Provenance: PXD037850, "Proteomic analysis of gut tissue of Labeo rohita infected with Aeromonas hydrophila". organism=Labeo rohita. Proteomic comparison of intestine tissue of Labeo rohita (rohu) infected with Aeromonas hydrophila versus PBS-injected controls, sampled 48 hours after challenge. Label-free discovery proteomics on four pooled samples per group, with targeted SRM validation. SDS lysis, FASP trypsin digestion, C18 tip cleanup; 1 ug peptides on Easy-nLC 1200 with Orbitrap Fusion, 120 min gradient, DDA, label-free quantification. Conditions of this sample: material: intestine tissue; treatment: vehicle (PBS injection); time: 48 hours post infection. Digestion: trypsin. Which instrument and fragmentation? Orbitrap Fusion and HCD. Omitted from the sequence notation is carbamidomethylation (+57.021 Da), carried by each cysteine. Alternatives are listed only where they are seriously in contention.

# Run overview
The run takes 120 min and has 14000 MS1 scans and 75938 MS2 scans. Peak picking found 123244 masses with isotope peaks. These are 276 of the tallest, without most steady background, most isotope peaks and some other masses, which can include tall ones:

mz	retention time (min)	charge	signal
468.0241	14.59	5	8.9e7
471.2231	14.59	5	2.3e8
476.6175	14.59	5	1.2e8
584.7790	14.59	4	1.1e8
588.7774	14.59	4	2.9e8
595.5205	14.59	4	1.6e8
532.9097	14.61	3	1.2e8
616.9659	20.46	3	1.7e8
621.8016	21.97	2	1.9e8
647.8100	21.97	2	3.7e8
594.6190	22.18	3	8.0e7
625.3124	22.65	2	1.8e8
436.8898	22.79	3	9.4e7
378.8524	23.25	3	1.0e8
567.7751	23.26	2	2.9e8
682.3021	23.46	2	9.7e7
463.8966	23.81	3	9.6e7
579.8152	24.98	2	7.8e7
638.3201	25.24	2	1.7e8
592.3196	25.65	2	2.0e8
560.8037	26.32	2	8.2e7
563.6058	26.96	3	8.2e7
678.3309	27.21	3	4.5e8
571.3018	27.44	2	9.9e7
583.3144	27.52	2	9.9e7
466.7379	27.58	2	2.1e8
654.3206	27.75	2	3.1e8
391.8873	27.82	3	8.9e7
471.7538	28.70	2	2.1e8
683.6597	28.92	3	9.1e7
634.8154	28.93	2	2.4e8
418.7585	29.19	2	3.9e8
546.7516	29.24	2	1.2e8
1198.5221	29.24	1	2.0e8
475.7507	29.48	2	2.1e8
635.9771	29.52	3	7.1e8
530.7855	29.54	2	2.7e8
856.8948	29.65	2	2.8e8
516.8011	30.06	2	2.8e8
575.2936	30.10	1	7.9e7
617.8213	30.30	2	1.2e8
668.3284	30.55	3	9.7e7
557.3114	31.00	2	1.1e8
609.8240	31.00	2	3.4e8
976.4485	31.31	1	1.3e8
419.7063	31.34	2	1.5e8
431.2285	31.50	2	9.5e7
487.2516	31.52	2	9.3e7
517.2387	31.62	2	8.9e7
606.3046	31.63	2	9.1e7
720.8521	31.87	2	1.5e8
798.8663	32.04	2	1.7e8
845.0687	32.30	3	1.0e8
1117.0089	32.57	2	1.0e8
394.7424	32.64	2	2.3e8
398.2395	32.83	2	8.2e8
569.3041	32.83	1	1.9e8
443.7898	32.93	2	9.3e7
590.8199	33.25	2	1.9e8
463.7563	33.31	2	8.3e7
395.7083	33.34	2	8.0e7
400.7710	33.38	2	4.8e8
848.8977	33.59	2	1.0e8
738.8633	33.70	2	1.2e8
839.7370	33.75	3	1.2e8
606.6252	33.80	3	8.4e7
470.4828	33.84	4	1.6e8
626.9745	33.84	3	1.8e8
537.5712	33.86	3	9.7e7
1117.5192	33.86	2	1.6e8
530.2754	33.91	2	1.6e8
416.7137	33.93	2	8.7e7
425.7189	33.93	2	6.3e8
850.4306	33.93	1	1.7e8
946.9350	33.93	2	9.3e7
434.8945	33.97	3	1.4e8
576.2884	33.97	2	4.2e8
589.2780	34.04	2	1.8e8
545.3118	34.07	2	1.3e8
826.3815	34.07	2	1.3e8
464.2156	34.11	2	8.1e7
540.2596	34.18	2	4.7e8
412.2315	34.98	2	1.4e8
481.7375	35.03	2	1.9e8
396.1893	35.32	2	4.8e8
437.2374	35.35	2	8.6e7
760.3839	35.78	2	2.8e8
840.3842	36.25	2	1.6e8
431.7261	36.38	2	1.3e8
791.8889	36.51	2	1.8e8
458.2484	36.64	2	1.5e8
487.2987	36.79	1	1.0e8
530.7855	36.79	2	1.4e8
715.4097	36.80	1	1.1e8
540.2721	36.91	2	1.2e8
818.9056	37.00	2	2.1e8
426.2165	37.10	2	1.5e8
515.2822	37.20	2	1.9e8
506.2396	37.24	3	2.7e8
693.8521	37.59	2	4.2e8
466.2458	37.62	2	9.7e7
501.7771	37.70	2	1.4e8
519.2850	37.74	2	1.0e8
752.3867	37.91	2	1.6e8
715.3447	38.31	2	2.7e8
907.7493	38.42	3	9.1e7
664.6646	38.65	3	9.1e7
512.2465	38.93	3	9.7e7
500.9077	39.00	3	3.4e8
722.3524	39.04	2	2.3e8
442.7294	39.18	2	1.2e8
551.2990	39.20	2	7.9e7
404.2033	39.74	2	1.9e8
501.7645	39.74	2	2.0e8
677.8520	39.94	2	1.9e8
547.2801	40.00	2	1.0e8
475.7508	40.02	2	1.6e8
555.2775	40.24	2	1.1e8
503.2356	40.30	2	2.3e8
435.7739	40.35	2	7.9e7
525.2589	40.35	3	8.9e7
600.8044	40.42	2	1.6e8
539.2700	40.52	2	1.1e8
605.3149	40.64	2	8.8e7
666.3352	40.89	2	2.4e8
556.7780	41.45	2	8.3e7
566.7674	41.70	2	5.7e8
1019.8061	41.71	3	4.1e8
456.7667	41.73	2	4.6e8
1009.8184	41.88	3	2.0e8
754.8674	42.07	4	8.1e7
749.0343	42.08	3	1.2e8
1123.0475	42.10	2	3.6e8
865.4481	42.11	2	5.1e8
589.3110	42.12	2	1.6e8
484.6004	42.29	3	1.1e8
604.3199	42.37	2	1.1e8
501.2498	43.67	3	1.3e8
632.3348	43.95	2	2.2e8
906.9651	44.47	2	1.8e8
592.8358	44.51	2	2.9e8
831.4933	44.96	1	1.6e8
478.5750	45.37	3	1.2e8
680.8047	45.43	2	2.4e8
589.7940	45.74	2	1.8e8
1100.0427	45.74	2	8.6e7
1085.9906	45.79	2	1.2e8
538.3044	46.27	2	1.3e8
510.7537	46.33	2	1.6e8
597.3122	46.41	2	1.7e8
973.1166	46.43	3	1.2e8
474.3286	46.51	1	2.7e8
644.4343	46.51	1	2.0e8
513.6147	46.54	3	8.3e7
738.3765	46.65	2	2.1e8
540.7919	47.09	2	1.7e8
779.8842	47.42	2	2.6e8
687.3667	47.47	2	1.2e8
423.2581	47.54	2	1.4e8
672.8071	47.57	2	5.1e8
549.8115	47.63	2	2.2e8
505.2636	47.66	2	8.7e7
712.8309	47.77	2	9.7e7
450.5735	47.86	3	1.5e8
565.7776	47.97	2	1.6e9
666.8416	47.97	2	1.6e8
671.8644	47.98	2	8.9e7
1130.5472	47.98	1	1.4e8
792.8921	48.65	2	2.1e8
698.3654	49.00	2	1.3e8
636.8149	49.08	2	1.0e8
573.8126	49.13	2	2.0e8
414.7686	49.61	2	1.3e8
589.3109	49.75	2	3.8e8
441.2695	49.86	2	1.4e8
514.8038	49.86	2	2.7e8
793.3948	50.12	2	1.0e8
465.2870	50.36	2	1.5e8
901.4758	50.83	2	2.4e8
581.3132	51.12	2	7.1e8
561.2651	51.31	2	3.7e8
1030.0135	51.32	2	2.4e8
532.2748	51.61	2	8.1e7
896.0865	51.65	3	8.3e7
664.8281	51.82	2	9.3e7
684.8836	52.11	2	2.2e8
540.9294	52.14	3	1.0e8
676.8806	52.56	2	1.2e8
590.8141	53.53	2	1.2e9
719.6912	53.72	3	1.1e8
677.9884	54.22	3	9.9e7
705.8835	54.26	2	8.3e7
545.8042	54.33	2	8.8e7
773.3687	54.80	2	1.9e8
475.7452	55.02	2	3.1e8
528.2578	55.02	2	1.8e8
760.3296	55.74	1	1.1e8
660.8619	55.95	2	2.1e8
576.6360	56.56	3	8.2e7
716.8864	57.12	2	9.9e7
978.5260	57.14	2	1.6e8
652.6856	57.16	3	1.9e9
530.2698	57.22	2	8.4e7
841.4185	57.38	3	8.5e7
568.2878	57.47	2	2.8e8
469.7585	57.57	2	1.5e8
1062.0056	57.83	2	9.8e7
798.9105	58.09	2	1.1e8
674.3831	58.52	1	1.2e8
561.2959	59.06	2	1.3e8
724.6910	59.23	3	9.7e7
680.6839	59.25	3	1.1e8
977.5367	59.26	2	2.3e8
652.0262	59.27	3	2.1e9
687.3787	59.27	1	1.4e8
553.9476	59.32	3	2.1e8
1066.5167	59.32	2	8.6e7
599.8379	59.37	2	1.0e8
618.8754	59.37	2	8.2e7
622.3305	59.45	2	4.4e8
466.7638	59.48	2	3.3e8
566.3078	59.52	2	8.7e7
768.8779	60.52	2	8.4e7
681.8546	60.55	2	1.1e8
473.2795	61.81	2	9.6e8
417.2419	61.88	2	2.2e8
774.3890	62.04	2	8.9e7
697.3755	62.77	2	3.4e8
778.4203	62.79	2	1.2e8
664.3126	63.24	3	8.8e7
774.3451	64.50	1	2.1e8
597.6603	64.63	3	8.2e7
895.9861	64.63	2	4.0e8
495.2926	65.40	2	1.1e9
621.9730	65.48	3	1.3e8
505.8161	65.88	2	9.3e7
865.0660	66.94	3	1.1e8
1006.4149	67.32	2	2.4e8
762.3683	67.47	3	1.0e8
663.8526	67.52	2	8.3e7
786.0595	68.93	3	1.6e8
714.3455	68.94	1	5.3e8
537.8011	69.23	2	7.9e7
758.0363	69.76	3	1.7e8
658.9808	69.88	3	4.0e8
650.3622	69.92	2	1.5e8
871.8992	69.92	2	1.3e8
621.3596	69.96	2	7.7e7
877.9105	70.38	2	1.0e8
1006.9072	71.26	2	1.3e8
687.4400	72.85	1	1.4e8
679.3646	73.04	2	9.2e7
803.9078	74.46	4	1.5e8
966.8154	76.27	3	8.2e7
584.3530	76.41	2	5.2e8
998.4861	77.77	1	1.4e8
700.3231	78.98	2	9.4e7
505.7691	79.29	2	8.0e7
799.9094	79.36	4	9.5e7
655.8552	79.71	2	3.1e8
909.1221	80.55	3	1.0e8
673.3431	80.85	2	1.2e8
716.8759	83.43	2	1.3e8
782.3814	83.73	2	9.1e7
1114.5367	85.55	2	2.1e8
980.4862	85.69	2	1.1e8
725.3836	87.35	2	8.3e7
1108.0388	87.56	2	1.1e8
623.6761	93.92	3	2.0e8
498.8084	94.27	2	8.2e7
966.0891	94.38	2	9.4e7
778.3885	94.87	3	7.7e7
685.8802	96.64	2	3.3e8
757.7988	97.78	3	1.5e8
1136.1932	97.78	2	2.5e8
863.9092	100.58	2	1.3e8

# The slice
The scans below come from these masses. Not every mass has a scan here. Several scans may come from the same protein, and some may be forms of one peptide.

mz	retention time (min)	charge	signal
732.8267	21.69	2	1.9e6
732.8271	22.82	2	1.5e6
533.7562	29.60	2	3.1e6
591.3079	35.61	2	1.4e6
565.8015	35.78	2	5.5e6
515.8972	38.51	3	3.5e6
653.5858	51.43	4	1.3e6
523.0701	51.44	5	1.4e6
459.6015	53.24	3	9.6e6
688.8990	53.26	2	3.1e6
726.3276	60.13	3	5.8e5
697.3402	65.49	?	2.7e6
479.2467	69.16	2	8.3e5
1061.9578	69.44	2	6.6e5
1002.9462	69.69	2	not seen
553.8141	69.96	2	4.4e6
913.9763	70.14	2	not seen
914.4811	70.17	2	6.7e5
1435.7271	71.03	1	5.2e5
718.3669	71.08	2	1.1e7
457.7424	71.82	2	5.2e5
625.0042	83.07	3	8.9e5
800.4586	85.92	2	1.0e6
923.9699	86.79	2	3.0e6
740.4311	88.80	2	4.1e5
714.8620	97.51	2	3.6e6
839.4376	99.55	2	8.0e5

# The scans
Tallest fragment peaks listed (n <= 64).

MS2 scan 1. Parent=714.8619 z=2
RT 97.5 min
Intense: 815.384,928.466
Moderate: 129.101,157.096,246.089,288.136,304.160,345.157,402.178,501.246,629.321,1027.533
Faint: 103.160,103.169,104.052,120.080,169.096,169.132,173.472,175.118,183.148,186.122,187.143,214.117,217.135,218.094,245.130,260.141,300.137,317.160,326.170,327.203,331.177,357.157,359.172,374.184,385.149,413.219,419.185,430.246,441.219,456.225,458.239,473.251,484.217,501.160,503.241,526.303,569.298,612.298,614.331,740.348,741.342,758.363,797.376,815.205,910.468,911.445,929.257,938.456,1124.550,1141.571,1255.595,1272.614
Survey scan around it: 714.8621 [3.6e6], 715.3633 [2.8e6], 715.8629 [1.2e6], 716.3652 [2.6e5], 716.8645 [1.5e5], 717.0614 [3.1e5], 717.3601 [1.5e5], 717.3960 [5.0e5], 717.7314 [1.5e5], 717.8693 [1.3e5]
Candidate: none found

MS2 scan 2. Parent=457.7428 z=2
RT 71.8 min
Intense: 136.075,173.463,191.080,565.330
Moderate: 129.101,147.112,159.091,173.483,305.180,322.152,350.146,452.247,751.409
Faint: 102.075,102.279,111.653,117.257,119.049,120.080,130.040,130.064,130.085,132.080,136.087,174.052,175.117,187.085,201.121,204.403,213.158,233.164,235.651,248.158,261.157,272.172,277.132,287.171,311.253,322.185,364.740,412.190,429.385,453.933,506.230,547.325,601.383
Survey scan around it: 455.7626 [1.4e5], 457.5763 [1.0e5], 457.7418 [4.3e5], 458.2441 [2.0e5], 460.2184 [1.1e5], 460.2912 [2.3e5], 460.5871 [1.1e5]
Candidate: YWIFGTK (prob. 99%)
Protein: Complement factor H-like protein (ROHU_017565, A0A498NFR2)
Matched peaks: imm F at 120.080, y(1)-H2O at 129.101, y(1)-NH3 at 130.085, imm Y at 136.075, y(1) at 147.112, imm W at 159.091, IF-CO internal at 233.164, y(2) at 248.158, IF internal at 261.157, y(3)-H2O at 287.171, y(3) at 305.180, a(2) at 322.152, b(2) at 350.146, y(4) at 452.247, y(5)-H2O at 547.325, y(5) at 565.330, y(6) at 751.409

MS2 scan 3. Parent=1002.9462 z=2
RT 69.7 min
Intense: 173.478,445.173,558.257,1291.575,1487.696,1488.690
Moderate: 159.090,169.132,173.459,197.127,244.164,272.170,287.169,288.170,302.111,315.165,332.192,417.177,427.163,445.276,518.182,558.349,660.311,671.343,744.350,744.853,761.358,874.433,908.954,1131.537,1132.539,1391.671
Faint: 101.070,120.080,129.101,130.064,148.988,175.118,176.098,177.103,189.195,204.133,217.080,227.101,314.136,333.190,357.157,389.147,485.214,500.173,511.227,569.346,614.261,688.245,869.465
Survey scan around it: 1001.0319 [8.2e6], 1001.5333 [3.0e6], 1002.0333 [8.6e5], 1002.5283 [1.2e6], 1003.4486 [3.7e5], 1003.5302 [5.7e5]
Candidate: WDSEPVCQEITCEVPR (prob. 99%)
Protein: Complement factor H-like protein (ROHU_017565, A0A498NFR2)
Matched peaks: imm Q at 101.070, imm W at 159.090, y(1) at 175.118, y(2) at 272.170, b(2) at 302.111, SEP internal at 314.136, PVC internal at 357.157, b(3) at 389.147, PVCQ internal at 485.214, b(4)-H2O at 500.173, b(4) at 518.182, PVCQE internal at 614.261, y(5) at 660.311, y(12)++ at 744.350, y(12)++ iso1 at 744.853, y(6) at 761.358, y(7) at 874.433, y(9) at 1131.537, y(9) iso1 at 1132.539, y(10) at 1291.575, y(12) at 1487.696, y(12) iso1 at 1488.690

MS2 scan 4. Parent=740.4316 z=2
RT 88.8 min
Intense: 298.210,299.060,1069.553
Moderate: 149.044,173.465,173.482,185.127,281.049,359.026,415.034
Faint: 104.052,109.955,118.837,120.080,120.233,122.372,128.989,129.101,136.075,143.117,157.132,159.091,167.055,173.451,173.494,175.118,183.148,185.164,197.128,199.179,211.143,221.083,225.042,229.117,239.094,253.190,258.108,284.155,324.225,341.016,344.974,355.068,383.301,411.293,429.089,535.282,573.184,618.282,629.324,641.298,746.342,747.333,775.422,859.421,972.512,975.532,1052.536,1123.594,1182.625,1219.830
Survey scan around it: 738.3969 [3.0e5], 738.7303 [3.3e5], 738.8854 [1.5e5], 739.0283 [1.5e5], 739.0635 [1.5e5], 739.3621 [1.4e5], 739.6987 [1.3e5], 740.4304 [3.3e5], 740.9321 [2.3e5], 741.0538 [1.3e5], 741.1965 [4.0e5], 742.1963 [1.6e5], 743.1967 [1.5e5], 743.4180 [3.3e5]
Candidate: IALLPLLQAEQDR (prob. 99%)
Protein: NADH dehydrogenase [ubiquinone] 1 alpha subcomplex subunit 13 (ROHU_023235, A0A498N1W8)
Matched peaks: a(2) at 157.132, y(1) at 175.118, b(2) at 185.127, b(3) at 298.210, LLP internal at 324.225, a(4) at 383.301, b(4) at 411.293, y(9)++ at 535.282, y(5) at 618.282, y(6) at 746.342, y(7) at 859.421, y(8) at 972.512, y(9)-NH3 at 1052.536, y(9) at 1069.553

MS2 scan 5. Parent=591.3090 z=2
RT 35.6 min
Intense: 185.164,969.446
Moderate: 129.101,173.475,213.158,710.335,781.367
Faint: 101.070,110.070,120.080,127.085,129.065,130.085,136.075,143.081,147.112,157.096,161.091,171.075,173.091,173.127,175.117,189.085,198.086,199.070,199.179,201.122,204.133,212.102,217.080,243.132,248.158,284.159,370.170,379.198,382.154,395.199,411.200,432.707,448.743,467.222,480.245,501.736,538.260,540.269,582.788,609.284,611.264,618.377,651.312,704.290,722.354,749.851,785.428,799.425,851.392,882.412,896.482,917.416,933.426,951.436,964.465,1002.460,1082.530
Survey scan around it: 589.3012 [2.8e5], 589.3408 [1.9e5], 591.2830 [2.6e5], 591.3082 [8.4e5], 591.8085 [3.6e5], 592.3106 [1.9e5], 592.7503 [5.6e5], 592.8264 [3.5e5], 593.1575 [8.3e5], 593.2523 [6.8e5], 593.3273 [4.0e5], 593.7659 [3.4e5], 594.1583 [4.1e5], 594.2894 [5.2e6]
Candidate: VLSTATETMTK (prob. 99%)
Protein: Enoyl-CoA delta isomerase 1, mitochondrial (ROHU_005693, A0A498MX93)
Matched peaks: y(1)-H2O at 129.101, y(1)-NH3 at 130.085, y(1) at 147.112, ST-CO internal at 161.091, ST-H2O internal at 171.075, TA internal at 173.091, LS-CO internal at 173.127, a(2) at 185.164, ST internal at 189.085, LS internal at 201.122, b(2) at 213.158, y(2) at 248.158, y(3) at 379.198, y(8)-H2O++ at 432.707, y(4) at 480.245, parent-NH3++ at 582.788, y(5) at 609.284, y(6) at 710.335, y(7) at 781.367, y(8) at 882.412, y(9)-H2O at 951.436, y(9) at 969.446, y(10) at 1082.530

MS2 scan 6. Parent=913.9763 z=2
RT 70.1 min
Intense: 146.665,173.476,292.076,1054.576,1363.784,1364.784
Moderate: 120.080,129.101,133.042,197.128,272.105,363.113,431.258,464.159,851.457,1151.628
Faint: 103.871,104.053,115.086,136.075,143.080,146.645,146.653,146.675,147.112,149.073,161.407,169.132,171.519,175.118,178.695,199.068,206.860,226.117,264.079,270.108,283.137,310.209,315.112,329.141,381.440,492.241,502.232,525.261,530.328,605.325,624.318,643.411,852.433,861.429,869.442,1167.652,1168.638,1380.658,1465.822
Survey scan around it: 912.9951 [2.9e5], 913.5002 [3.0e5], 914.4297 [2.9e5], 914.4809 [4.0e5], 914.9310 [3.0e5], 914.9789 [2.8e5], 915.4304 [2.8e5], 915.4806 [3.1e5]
Candidate: MCATPVIPNAEIVGVQK (prob. 99%)
Protein: Complement factor H-like protein (ROHU_017565, A0A498NFR2)
Matched peaks: imm M at 104.053, y(1)-H2O at 129.101, imm C(cam) at 133.042, y(1) at 147.112, a(2) at 264.079, PNA internal at 283.137, b(2) at 292.076, PVI internal at 310.209, b(3) at 363.113, y(4) at 431.258, b(4) at 464.159, PNAEI internal at 525.261, y(5) at 530.328, y(6) at 643.411, y(10) at 1054.576, y(13) at 1363.784, y(13) iso1 at 1364.784

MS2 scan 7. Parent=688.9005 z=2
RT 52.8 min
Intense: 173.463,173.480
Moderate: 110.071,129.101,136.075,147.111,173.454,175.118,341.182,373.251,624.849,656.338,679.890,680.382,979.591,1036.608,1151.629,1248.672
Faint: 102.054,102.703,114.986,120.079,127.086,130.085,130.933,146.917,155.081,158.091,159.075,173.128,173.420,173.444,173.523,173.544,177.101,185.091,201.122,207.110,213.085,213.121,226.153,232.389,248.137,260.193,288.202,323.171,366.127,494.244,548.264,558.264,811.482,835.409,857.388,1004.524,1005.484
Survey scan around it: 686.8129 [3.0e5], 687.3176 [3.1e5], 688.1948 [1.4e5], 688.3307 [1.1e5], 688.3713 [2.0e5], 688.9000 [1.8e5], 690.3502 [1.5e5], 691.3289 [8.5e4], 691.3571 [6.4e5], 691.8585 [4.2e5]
Candidate: KPDGPAPIIDVVR (prob. 99%)
Protein: Large ribosomal subunit protein uL15 (H4Q32_030651, A0ABQ8L154)
Matched peaks: y(1)-NH3 at 158.091, y(1) at 175.118, b(2) at 226.153, b(3)-H2O at 323.171, b(3) at 341.182, y(3) at 373.251, y(12)++ at 624.849, parent-H2O++ at 679.890, parent-NH3++ at 680.382, y(9) at 979.591, b(10) at 1004.524, y(10) at 1036.608, y(11) at 1151.629, y(12) at 1248.672

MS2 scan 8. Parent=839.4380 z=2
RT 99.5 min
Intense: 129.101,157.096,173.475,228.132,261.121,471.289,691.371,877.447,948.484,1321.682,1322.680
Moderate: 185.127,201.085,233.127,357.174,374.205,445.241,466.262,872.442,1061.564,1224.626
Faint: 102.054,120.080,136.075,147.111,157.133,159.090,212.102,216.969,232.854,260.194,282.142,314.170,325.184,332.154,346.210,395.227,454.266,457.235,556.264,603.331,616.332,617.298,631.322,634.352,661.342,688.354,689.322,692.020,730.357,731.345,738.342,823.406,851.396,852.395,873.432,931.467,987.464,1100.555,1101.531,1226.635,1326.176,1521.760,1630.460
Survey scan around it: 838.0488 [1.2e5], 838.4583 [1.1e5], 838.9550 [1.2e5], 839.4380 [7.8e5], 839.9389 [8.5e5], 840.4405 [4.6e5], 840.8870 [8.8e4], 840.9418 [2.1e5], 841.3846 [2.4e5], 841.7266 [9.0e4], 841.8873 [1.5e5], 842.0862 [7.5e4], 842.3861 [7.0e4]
Candidate: unidentified

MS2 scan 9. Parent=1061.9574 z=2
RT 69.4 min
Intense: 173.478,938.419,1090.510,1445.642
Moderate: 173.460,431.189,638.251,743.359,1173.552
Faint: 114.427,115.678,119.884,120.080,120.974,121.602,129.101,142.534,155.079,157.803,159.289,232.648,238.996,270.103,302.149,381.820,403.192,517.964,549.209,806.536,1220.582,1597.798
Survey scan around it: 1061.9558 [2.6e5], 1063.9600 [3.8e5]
Candidate: CSPGFEPEEPIEITCDSR (prob. 90%)
Protein: Complement factor H-like protein (ROHU_017565, A0A498NFR2)
Matched peaks: imm F at 120.080, PG internal at 155.079, PGF internal at 302.149, PGFE internal at 431.189, b(5) at 549.209, y(5) at 638.251, y(16)++ at 938.419, y(9) at 1090.510, y(12) at 1445.642

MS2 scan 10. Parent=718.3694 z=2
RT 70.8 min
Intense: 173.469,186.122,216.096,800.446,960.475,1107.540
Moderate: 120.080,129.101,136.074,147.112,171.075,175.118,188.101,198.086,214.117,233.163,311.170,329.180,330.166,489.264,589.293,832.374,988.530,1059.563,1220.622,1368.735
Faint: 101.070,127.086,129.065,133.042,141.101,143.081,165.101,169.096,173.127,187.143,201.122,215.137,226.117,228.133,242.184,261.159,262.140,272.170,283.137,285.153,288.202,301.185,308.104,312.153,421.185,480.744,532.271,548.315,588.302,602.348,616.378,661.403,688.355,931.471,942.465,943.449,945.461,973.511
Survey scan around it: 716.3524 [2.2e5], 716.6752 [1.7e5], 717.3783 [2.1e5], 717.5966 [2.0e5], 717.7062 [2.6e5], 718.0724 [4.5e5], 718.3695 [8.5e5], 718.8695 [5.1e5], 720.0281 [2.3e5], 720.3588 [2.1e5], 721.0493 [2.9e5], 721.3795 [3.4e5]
Candidate: NTLFCPTINLDK (prob. 99%)
Protein: Large ribosomal subunit protein uL15 (H4Q32_030651, A0ABQ8L154)
Matched peaks: imm F at 120.080, y(1)-H2O at 129.101, imm C(cam) at 133.042, y(1) at 147.112, TL-CO internal at 187.143, a(2) at 188.101, b(2)-H2O at 198.086, TL internal at 215.137, b(2) at 216.096, IN internal at 228.133, LF-CO internal at 233.163, LF internal at 261.159, y(2) at 262.140, a(3) at 301.185, FC internal at 308.104, b(3)-H2O at 311.170, b(3)-NH3 at 312.153, b(3) at 329.180, LFC internal at 421.185, y(8)++ at 480.744, y(4) at 489.264, y(5) at 602.348, y(7) at 800.446, y(8)-H2O at 942.465, y(8)-NH3 at 943.449, y(8) at 960.475, y(9) at 1107.540, y(10) at 1220.622

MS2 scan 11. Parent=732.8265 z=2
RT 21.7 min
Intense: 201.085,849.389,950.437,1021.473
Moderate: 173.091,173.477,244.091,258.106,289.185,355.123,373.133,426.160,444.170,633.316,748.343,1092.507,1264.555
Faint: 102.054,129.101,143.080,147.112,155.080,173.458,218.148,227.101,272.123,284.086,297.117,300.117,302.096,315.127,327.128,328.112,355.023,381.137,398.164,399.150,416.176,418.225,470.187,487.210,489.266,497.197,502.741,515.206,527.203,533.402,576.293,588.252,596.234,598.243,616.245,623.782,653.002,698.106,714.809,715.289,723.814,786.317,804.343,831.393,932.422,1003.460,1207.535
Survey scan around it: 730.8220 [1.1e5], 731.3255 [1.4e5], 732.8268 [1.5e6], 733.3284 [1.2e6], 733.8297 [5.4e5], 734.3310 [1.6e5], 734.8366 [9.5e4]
Candidate: EAGDAASAGDTDEKK (prob. 75%)
Matched peaks: a(1) at 102.054, y(1)-H2O at 129.101, AA internal at 143.080, y(1) at 147.112, a(2) at 173.091, b(2) at 201.085, AGD internal at 244.091, b(3) at 258.106, AGDA internal at 315.127, b(4)-H2O at 355.123, b(4) at 373.133, a(5) at 416.176, b(5)-H2O at 426.160, b(5) at 444.170, a(6) at 487.210, b(6)-H2O at 497.197, b(6) at 515.206, y(13)-H2O++ at 623.782, parent-H2O++ at 723.814, y(9)-H2O at 932.422, y(9) at 950.437, y(10)-H2O at 1003.460, y(10) at 1021.473, y(11) at 1092.507, y(12) at 1207.535, y(13) at 1264.555

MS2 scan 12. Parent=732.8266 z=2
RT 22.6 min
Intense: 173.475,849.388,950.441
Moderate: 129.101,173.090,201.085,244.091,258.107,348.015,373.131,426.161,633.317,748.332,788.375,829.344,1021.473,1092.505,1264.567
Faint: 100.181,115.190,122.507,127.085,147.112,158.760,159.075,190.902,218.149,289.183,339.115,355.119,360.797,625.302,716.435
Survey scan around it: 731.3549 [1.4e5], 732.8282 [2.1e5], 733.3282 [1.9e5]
Candidate: EAGDASAAGDTDEKK (prob. 90%)
Protein: TBC1 domain family member 9B (ROHU_036348, A0A498N5S2)
Matched peaks: y(1)-H2O at 129.101, y(1) at 147.112, a(2) at 173.090, b(2) at 201.085, AGD internal at 244.091, b(3) at 258.107, b(4)-H2O at 355.119, b(4) at 373.131, b(5)-H2O at 426.161, y(10) at 1021.473, y(11) at 1092.505, y(13) at 1264.567

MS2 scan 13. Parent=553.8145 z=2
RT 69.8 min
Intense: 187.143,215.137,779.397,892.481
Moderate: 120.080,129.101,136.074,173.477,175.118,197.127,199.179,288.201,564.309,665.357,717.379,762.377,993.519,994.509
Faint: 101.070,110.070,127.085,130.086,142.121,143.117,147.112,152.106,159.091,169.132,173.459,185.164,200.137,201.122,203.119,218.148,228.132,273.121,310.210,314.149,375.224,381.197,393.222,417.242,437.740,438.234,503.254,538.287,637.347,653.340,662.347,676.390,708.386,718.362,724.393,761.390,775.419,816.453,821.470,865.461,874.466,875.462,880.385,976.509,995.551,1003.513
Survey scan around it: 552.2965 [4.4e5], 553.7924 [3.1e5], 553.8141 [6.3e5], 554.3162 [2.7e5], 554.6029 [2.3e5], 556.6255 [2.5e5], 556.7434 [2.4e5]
Candidate: LTLNTFELR (prob. 99%)
Protein: Lysosome-associated membrane glyco 2-like isoform X1 (ROHU_032314, A0A498LL15)
Matched peaks: imm F at 120.080, y(1) at 175.118, a(2) at 187.143, b(2)-H2O at 197.127, LN-CO internal at 200.137, b(2) at 215.137, LN internal at 228.132, y(2) at 288.201, b(3)-H2O at 310.210, y(6)-H2O++ at 381.197, y(3) at 417.242, y(7)-H2O++ at 437.740, y(7)-NH3++ at 438.234, y(4) at 564.309, y(5) at 665.357, y(6)-H2O at 761.390, y(6)-NH3 at 762.377, y(6) at 779.397, y(7)-H2O at 874.466, y(7)-NH3 at 875.462, y(7) at 892.481, y(8)-NH3 at 976.509

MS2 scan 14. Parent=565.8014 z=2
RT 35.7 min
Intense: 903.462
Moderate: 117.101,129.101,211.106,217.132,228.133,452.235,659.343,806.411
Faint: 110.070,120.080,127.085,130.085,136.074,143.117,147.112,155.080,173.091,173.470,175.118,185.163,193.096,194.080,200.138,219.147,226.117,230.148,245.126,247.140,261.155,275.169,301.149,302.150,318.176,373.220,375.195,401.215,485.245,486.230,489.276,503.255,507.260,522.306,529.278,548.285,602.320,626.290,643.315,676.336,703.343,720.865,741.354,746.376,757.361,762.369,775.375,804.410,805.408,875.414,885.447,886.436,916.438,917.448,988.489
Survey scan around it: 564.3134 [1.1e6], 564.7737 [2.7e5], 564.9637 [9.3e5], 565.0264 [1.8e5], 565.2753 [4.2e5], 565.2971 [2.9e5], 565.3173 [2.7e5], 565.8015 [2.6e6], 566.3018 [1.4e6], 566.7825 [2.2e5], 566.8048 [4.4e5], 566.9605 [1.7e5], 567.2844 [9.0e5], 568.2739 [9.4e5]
Candidate: VQPFGVQNNK (prob. 99%)
Protein: Lysosome-associated membrane glyco 2-like isoform X1 (ROHU_032314, A0A498LL15)
Matched peaks: imm F at 120.080, y(1)-H2O at 129.101, y(1)-NH3 at 130.085, y(1) at 147.112, a(2) at 200.138, b(2)-NH3 at 211.106, PF-CO internal at 217.132, QP internal at 226.117, b(2) at 228.133, PF internal at 245.126, y(2) at 261.155, PFG internal at 302.150, y(3) at 375.195, PFGV internal at 401.215, y(8)++ at 452.235, y(4)-H2O at 485.245, y(4)-NH3 at 486.230, y(4) at 503.255, b(5) at 529.278, y(5) at 602.320, PFGVQN internal at 643.315, y(6) at 659.343, y(7) at 806.411, y(8)-NH3 at 886.436, y(8) at 903.462

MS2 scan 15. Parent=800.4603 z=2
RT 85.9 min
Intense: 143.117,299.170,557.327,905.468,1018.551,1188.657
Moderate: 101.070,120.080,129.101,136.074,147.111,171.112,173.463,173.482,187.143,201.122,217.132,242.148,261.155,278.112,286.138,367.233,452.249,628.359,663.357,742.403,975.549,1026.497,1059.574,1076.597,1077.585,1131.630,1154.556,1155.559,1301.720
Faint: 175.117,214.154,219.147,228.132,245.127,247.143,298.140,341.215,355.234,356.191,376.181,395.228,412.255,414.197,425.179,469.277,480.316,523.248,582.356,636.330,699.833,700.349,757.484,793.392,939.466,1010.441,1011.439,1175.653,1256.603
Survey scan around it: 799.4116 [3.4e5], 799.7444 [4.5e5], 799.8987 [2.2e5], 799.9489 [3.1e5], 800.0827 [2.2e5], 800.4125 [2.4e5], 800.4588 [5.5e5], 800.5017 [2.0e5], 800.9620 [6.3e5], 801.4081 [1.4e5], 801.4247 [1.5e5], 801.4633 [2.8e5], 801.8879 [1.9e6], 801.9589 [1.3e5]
Candidate: GLQLGLLYNAPEALK (prob. 99%)
Protein: Enoyl-CoA delta isomerase 1, mitochondrial (ROHU_005693, A0A498MX93)
Matched peaks: imm Q at 101.070, y(1)-H2O at 129.101, imm Y at 136.074, a(2) at 143.117, y(1) at 147.111, b(2) at 171.112, LQ-CO internal at 214.154, LQ internal at 242.148, YN internal at 278.112, APE internal at 298.140, b(3) at 299.170, LQL internal at 355.234, b(4)-NH3 at 395.228, b(4) at 412.255, b(5)-NH3 at 452.249, b(5) at 469.277, y(5) at 557.327, b(6) at 582.356, y(6) at 628.359, y(7) at 742.403, y(8) at 905.468, y(9) at 1018.551, y(10) at 1131.630, y(11) at 1188.657, y(12) at 1301.720
Another precursor seems to contribute: ISPFQSFEGGLNFR [z=2] - y(1) at 175.117, b(2) at 201.122, y(6) at 663.357, y(8) at 939.466, y(9) at 1026.497, y(10) at 1154.556

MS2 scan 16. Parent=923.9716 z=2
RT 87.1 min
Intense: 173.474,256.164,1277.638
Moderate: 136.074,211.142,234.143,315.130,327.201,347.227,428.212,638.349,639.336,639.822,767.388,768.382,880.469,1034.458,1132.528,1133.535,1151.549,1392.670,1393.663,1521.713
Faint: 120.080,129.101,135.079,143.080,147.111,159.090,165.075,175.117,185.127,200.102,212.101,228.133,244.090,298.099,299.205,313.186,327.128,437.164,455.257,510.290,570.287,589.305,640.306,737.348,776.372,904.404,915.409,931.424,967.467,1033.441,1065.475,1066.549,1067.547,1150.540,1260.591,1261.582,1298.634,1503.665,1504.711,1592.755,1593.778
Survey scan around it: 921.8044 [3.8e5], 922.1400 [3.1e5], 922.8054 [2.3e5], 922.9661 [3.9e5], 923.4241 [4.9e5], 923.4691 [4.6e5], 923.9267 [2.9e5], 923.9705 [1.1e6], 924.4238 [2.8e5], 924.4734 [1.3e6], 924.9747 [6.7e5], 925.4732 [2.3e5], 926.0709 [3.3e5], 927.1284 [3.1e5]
Candidate: AALAQDPNWIEQYISK (prob. 99%)
Protein: Nap-like protein (ROHU_018877, A0A498N4U5)
Matched peaks: y(1)-H2O at 129.101, imm Y at 136.074, b(2) at 143.080, y(1) at 147.111, imm W at 159.090, AL internal at 185.127, AQ internal at 200.102, PN internal at 212.101, y(2) at 234.143, QD internal at 244.090, b(3) at 256.164, a(4) at 299.205, LAQ internal at 313.186, AQD internal at 315.130, DPN internal at 327.128, b(4) at 327.201, y(3) at 347.227, LAQD internal at 428.212, b(5) at 455.257, y(4) at 510.290, b(6) at 570.287, y(5) at 638.349, PNWIE internal at 640.306, y(6) at 767.388, y(7) at 880.469, b(9) at 967.467, y(8) at 1066.549, y(8) iso1 at 1067.547, y(10) at 1277.638, y(11) at 1392.670, y(11) iso1 at 1393.663

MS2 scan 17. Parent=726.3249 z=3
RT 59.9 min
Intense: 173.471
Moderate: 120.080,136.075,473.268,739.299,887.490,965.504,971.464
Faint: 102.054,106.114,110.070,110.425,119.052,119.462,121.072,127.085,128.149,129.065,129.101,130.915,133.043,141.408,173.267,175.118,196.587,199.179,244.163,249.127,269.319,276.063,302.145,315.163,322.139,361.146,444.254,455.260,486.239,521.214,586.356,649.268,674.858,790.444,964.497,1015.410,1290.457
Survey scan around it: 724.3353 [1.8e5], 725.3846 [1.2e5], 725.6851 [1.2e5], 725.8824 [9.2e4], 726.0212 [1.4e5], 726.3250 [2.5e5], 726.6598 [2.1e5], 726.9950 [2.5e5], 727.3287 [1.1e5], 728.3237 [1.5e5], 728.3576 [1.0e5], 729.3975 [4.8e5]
Candidate: HDGQETAFECDPGFIPTQK (prob. 90%)
Protein: Complement factor H-like protein (ROHU_017565, A0A498NFR2)
Matched peaks: imm E at 102.054, imm H at 110.070, imm F at 120.080, y(1)-H2O at 129.101, imm C(cam) at 133.043, b(7)-H2O++ at 361.146, y(8)++ at 444.254, y(4)-H2O at 455.260, y(4) at 473.268, y(5) at 586.356, b(7) at 739.299, y(7) at 790.444, y(8) at 887.490, b(9) at 1015.410, b(11) at 1290.457

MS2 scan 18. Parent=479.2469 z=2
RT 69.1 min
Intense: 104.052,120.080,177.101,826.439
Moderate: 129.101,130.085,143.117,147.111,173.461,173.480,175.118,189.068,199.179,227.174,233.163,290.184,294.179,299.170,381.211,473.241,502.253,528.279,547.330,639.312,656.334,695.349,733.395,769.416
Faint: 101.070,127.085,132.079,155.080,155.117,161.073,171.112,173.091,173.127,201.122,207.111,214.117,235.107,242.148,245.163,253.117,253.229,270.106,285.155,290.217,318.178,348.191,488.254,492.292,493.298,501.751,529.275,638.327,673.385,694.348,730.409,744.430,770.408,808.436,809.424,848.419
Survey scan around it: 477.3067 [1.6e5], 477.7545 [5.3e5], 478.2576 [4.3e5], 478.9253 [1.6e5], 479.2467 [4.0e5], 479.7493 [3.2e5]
Candidate: MGLQFSFK (prob. 99%)
Protein: Lysosome-associated membrane glyco 2-like isoform X1 (ROHU_032314, A0A498LL15)
Matched peaks: imm Q at 101.070, imm M at 104.052, imm F at 120.080, y(1)-H2O at 129.101, y(1)-NH3 at 130.085, GL-CO internal at 143.117, y(1) at 147.111, a(2) at 161.073, GL internal at 171.112, b(2) at 189.068, FS-CO internal at 207.111, FS internal at 235.107, LQ internal at 242.148, y(2) at 294.179, GLQ internal at 299.170, y(3) at 381.211, y(4) at 528.279, y(5)-H2O at 638.327, y(5)-NH3 at 639.312, y(5) at 656.334, y(6) at 769.416, y(7)-H2O at 808.436, y(7) at 826.439

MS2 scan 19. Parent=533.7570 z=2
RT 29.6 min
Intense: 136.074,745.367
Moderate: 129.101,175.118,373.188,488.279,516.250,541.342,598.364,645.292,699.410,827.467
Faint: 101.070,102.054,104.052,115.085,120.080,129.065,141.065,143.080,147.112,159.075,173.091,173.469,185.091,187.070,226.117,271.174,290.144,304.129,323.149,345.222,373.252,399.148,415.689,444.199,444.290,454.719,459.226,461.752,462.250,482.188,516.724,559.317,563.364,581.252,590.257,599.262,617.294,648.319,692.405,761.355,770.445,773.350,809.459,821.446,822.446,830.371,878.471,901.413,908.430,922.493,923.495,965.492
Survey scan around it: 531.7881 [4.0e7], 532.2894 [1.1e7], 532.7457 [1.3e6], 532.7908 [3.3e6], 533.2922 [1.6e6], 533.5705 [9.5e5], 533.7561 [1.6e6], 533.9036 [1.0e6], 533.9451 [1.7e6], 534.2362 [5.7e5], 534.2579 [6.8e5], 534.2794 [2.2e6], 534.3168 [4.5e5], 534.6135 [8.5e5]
Candidate: ASYPDGETVK (prob. 65%)
Protein: Complement factor H-like protein (ROHU_017565, A0A498NFR2), if the peptide is right
Matched peaks: imm E at 102.054, y(1)-H2O at 129.101, imm Y at 136.074, b(2)-H2O at 141.065, y(1) at 147.112, b(2) at 159.075, b(3)-H2O at 304.129, y(7)++ at 373.188, PDGE internal at 399.148, y(8)++ at 454.719, PDGETV internal at 599.262, y(6) at 648.319, y(7) at 745.367, y(8) at 908.430

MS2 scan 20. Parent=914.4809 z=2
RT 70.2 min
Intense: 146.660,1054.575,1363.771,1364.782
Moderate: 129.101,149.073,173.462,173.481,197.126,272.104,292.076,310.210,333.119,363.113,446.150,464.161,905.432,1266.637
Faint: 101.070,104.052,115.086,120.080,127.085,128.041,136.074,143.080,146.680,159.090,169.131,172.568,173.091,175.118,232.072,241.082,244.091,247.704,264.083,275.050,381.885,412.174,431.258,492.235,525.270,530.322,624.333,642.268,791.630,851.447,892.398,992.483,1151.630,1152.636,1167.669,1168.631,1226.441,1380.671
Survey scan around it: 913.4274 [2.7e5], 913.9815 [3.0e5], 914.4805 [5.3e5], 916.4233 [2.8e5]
Candidate: MCATPVIPNAEIVGVQK with an M+1 precursor (prob. 90%)
Protein: Complement factor H-like protein (ROHU_017565, A0A498NFR2)
Matched peaks: imm Q at 101.070, imm M at 104.052, y(1)-H2O at 129.101, a(2) at 264.083, b(2) at 292.076, PVI internal at 310.210, CAT internal at 333.119, b(3) at 363.113, y(4) at 431.258, b(4)-H2O at 446.150, b(4) at 464.161, y(5) at 530.322, PNAEIV internal at 624.333, b(6)-H2O at 642.268, y(10) at 1054.575, y(11) at 1167.669, y(13) at 1363.771, y(13) iso1 at 1364.782

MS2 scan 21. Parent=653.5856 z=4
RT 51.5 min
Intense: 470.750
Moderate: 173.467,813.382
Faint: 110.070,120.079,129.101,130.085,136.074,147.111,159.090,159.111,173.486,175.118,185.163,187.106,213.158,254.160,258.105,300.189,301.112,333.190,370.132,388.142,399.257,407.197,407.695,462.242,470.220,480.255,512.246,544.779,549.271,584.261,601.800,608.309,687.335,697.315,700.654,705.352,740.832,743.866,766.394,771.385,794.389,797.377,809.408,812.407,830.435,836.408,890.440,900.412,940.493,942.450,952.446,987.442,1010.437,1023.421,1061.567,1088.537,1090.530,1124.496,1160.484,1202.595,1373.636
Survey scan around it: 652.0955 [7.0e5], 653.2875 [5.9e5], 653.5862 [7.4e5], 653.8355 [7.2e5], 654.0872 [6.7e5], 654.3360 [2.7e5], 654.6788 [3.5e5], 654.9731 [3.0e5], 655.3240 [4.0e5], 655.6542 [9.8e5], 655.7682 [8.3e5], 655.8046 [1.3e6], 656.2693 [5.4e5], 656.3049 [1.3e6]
Candidate: SVIVLHACAHNPTGVDPRPEQWK (prob. 90%)
Protein: Aspartate aminotransferase, mitochondrial (H4Q32_013852, A0ABQ8LSF5)
Matched peaks: imm H at 110.070, y(1)-H2O at 129.101, y(1)-NH3 at 130.085, y(1) at 147.111, imm W at 159.090, a(2) at 159.111, VI-CO internal at 185.163, b(2) at 187.106, VI internal at 213.158, PR internal at 254.160, EQ internal at 258.105, b(3) at 300.189, y(2) at 333.190, b(4) at 399.257, y(7)-NH3++ at 462.242, PTGVD internal at 470.220, y(7)++ at 470.750, PRPE internal at 480.255, b(10)++ at 544.779, b(11)++ at 601.800, PRPEQ internal at 608.309, y(5) at 687.335, y(18)+++ at 700.654, y(12)++ at 705.352, y(20)+++ at 771.385, PRPEQW internal at 794.389, b(16)++ at 836.408, y(7) at 940.493, b(10) at 1088.537, b(11) at 1202.595

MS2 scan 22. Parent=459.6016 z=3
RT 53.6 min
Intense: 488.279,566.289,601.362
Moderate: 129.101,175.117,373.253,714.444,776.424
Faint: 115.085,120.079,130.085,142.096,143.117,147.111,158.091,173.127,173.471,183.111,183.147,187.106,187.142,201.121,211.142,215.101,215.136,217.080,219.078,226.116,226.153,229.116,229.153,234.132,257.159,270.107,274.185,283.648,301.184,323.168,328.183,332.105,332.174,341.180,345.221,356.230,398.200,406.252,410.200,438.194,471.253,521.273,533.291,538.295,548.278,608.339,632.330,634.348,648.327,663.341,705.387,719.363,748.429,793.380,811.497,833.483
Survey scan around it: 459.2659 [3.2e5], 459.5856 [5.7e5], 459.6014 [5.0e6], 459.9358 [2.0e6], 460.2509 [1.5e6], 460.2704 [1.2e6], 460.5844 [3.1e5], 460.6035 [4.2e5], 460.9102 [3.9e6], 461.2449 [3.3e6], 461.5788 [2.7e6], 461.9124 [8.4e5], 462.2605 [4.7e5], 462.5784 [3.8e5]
The same neutral mass as scan 7, in a different charge state. Recurring here: scan 7's b(2), b(3), y(1) and y(3).
Candidate: KPDGPAPIIDVVR (prob. 99%)
Protein: Large ribosomal subunit protein uL15 (H4Q32_030651, A0ABQ8L154)
Matched peaks: y(1)-NH3 at 158.091, y(1) at 175.117, PI-CO internal at 183.147, DV-CO internal at 187.106, ID-CO internal at 201.121, PI internal at 211.142, DV internal at 215.101, GPA internal at 226.116, b(2) at 226.153, ID internal at 229.116, y(2)-NH3 at 257.159, PDG internal at 270.107, y(2) at 274.185, b(6)++ at 283.648, y(5)++ at 301.184, b(3)-H2O at 323.168, IDV internal at 328.183, b(7)++ at 332.174, b(3) at 341.180, y(3)-NH3 at 356.230, y(3) at 373.253, b(4) at 398.200, y(7)++ at 406.252, PDGPA internal at 438.194, y(4)-NH3 at 471.253, y(4) at 488.279, a(6) at 538.295, b(6)-H2O at 548.278, b(6) at 566.289, y(5) at 601.362, b(7) at 663.341, y(6) at 714.444, a(8) at 748.429, b(8) at 776.424, y(7) at 811.497

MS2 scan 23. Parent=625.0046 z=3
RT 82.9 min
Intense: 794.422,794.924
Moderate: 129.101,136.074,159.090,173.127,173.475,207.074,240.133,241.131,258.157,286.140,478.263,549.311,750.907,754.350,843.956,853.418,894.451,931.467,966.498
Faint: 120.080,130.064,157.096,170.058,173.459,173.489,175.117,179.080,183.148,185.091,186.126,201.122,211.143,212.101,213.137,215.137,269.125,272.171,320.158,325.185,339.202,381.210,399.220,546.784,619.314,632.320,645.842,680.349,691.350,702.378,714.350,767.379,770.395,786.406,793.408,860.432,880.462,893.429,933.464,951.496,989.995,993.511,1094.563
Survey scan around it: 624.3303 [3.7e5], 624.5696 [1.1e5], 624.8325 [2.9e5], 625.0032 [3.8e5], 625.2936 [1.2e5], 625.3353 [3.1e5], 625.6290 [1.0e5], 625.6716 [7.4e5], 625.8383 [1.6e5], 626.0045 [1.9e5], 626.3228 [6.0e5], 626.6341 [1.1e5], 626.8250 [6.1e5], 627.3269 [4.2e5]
Candidate: WVSPLTEELYNLRPR (prob. 99%)
Protein: NADH dehydrogenase [ubiquinone] 1 alpha subcomplex subunit 13 (ROHU_023235, A0A498N1W8)
Matched peaks: imm Y at 136.074, imm W at 159.090, y(1) at 175.117, a(2) at 258.157, y(2) at 272.171, SPLT internal at 399.220, parent-NH3+++ at 619.314, y(10)++ at 645.842, y(11)++ at 702.378, y(12)++ at 750.907, y(13)++ at 794.422, y(13)++ iso1 at 794.924, y(14)++ at 843.956

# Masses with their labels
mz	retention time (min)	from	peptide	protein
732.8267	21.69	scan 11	EAGDAASAGDTDEKK (uncertain)	-
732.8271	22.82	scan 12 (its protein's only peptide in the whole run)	EAGDASAAGDTDEKK	TBC1 domain family member 9B (A0A498N5S2) (rests on one peptide)
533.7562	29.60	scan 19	ASYPDGETVK (uncertain)	Complement factor H-like protein (A0A498NFR2), if the peptide is right
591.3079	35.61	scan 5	VLSTATETMTK	Enoyl-CoA delta isomerase 1, mitochondrial (A0A498MX93)
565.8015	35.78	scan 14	VQPFGVQNNK	Lysosome-associated membrane glyco 2-like isoform X1 (A0A498LL15)
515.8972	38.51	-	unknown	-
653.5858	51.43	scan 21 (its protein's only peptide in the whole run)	SVIVLHACAHNPTGVDPRPEQWK	Aspartate aminotransferase, mitochondrial (A0ABQ8LSF5) (rests on one peptide)
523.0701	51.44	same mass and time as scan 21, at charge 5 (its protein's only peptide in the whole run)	SVIVLHACAHNPTGVDPRPEQWK	Aspartate aminotransferase, mitochondrial (A0ABQ8LSF5) (rests on one peptide)
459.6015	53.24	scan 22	KPDGPAPIIDVVR	Large ribosomal subunit protein uL15 (A0ABQ8L154)
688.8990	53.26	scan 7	KPDGPAPIIDVVR	Large ribosomal subunit protein uL15 (A0ABQ8L154)
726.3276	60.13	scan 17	HDGQETAFECDPGFIPTQK	Complement factor H-like protein (A0A498NFR2)
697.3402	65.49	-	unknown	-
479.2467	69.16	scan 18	MGLQFSFK	Lysosome-associated membrane glyco 2-like isoform X1 (A0A498LL15)
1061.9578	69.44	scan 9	CSPGFEPEEPIEITCDSR	Complement factor H-like protein (A0A498NFR2)
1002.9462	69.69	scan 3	WDSEPVCQEITCEVPR	Complement factor H-like protein (A0A498NFR2)
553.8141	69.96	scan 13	LTLNTFELR	Lysosome-associated membrane glyco 2-like isoform X1 (A0A498LL15)
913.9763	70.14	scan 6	MCATPVIPNAEIVGVQK	Complement factor H-like protein (A0A498NFR2)
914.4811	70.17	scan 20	MCATPVIPNAEIVGVQK with an M+1 precursor	Complement factor H-like protein (A0A498NFR2)
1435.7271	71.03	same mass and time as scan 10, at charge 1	NTLFCPTINLDK	Large ribosomal subunit protein uL15 (A0ABQ8L154)
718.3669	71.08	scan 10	NTLFCPTINLDK	Large ribosomal subunit protein uL15 (A0ABQ8L154)
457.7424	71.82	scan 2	YWIFGTK	Complement factor H-like protein (A0A498NFR2)
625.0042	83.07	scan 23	WVSPLTEELYNLRPR	NADH dehydrogenase [ubiquinone] 1 alpha subcomplex subunit 13 (A0A498N1W8)
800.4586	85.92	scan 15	GLQLGLLYNAPEALK	Enoyl-CoA delta isomerase 1, mitochondrial (A0A498MX93)
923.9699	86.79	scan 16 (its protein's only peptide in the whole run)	AALAQDPNWIEQYISK	Nap-like protein (A0A498N4U5) (rests on one peptide)
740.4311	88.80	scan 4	IALLPLLQAEQDR	NADH dehydrogenase [ubiquinone] 1 alpha subcomplex subunit 13 (A0A498N1W8)
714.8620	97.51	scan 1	unknown	-
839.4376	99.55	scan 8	unknown	-

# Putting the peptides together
- Scans 2, 3, 6, 9, 17 and 20: 5 peptides of Complement factor H-like protein (ROHU_017565, A0A498NFR2). These scans cover residues 173-179, 193-208, 290-307, 379-395 and 515-533 of its 592 residues. Scan 19 may belong here too.
- Scans 4 and 23: 2 peptides of NADH dehydrogenase [ubiquinone] 1 alpha subcomplex subunit 13 (ROHU_023235, A0A498N1W8). These scans cover residues 69-81 and 116-130 of its 368 residues.
- Scans 5 and 15: 2 peptides of Enoyl-CoA delta isomerase 1, mitochondrial (ROHU_005693, A0A498MX93). These scans cover residues 151-165 and 178-188 of its 248 residues.
- Scans 7, 10 and 22: 2 peptides of Large ribosomal subunit protein uL15 (H4Q32_030651, A0ABQ8L154). These scans cover residues 99-110 and 126-138 of its 181 residues.
- Scans 13, 14 and 18: 3 peptides of Lysosome-associated membrane glyco 2-like isoform X1 (ROHU_032314, A0A498LL15). These scans cover residues 1-8 and 109-127 of its 176 residues.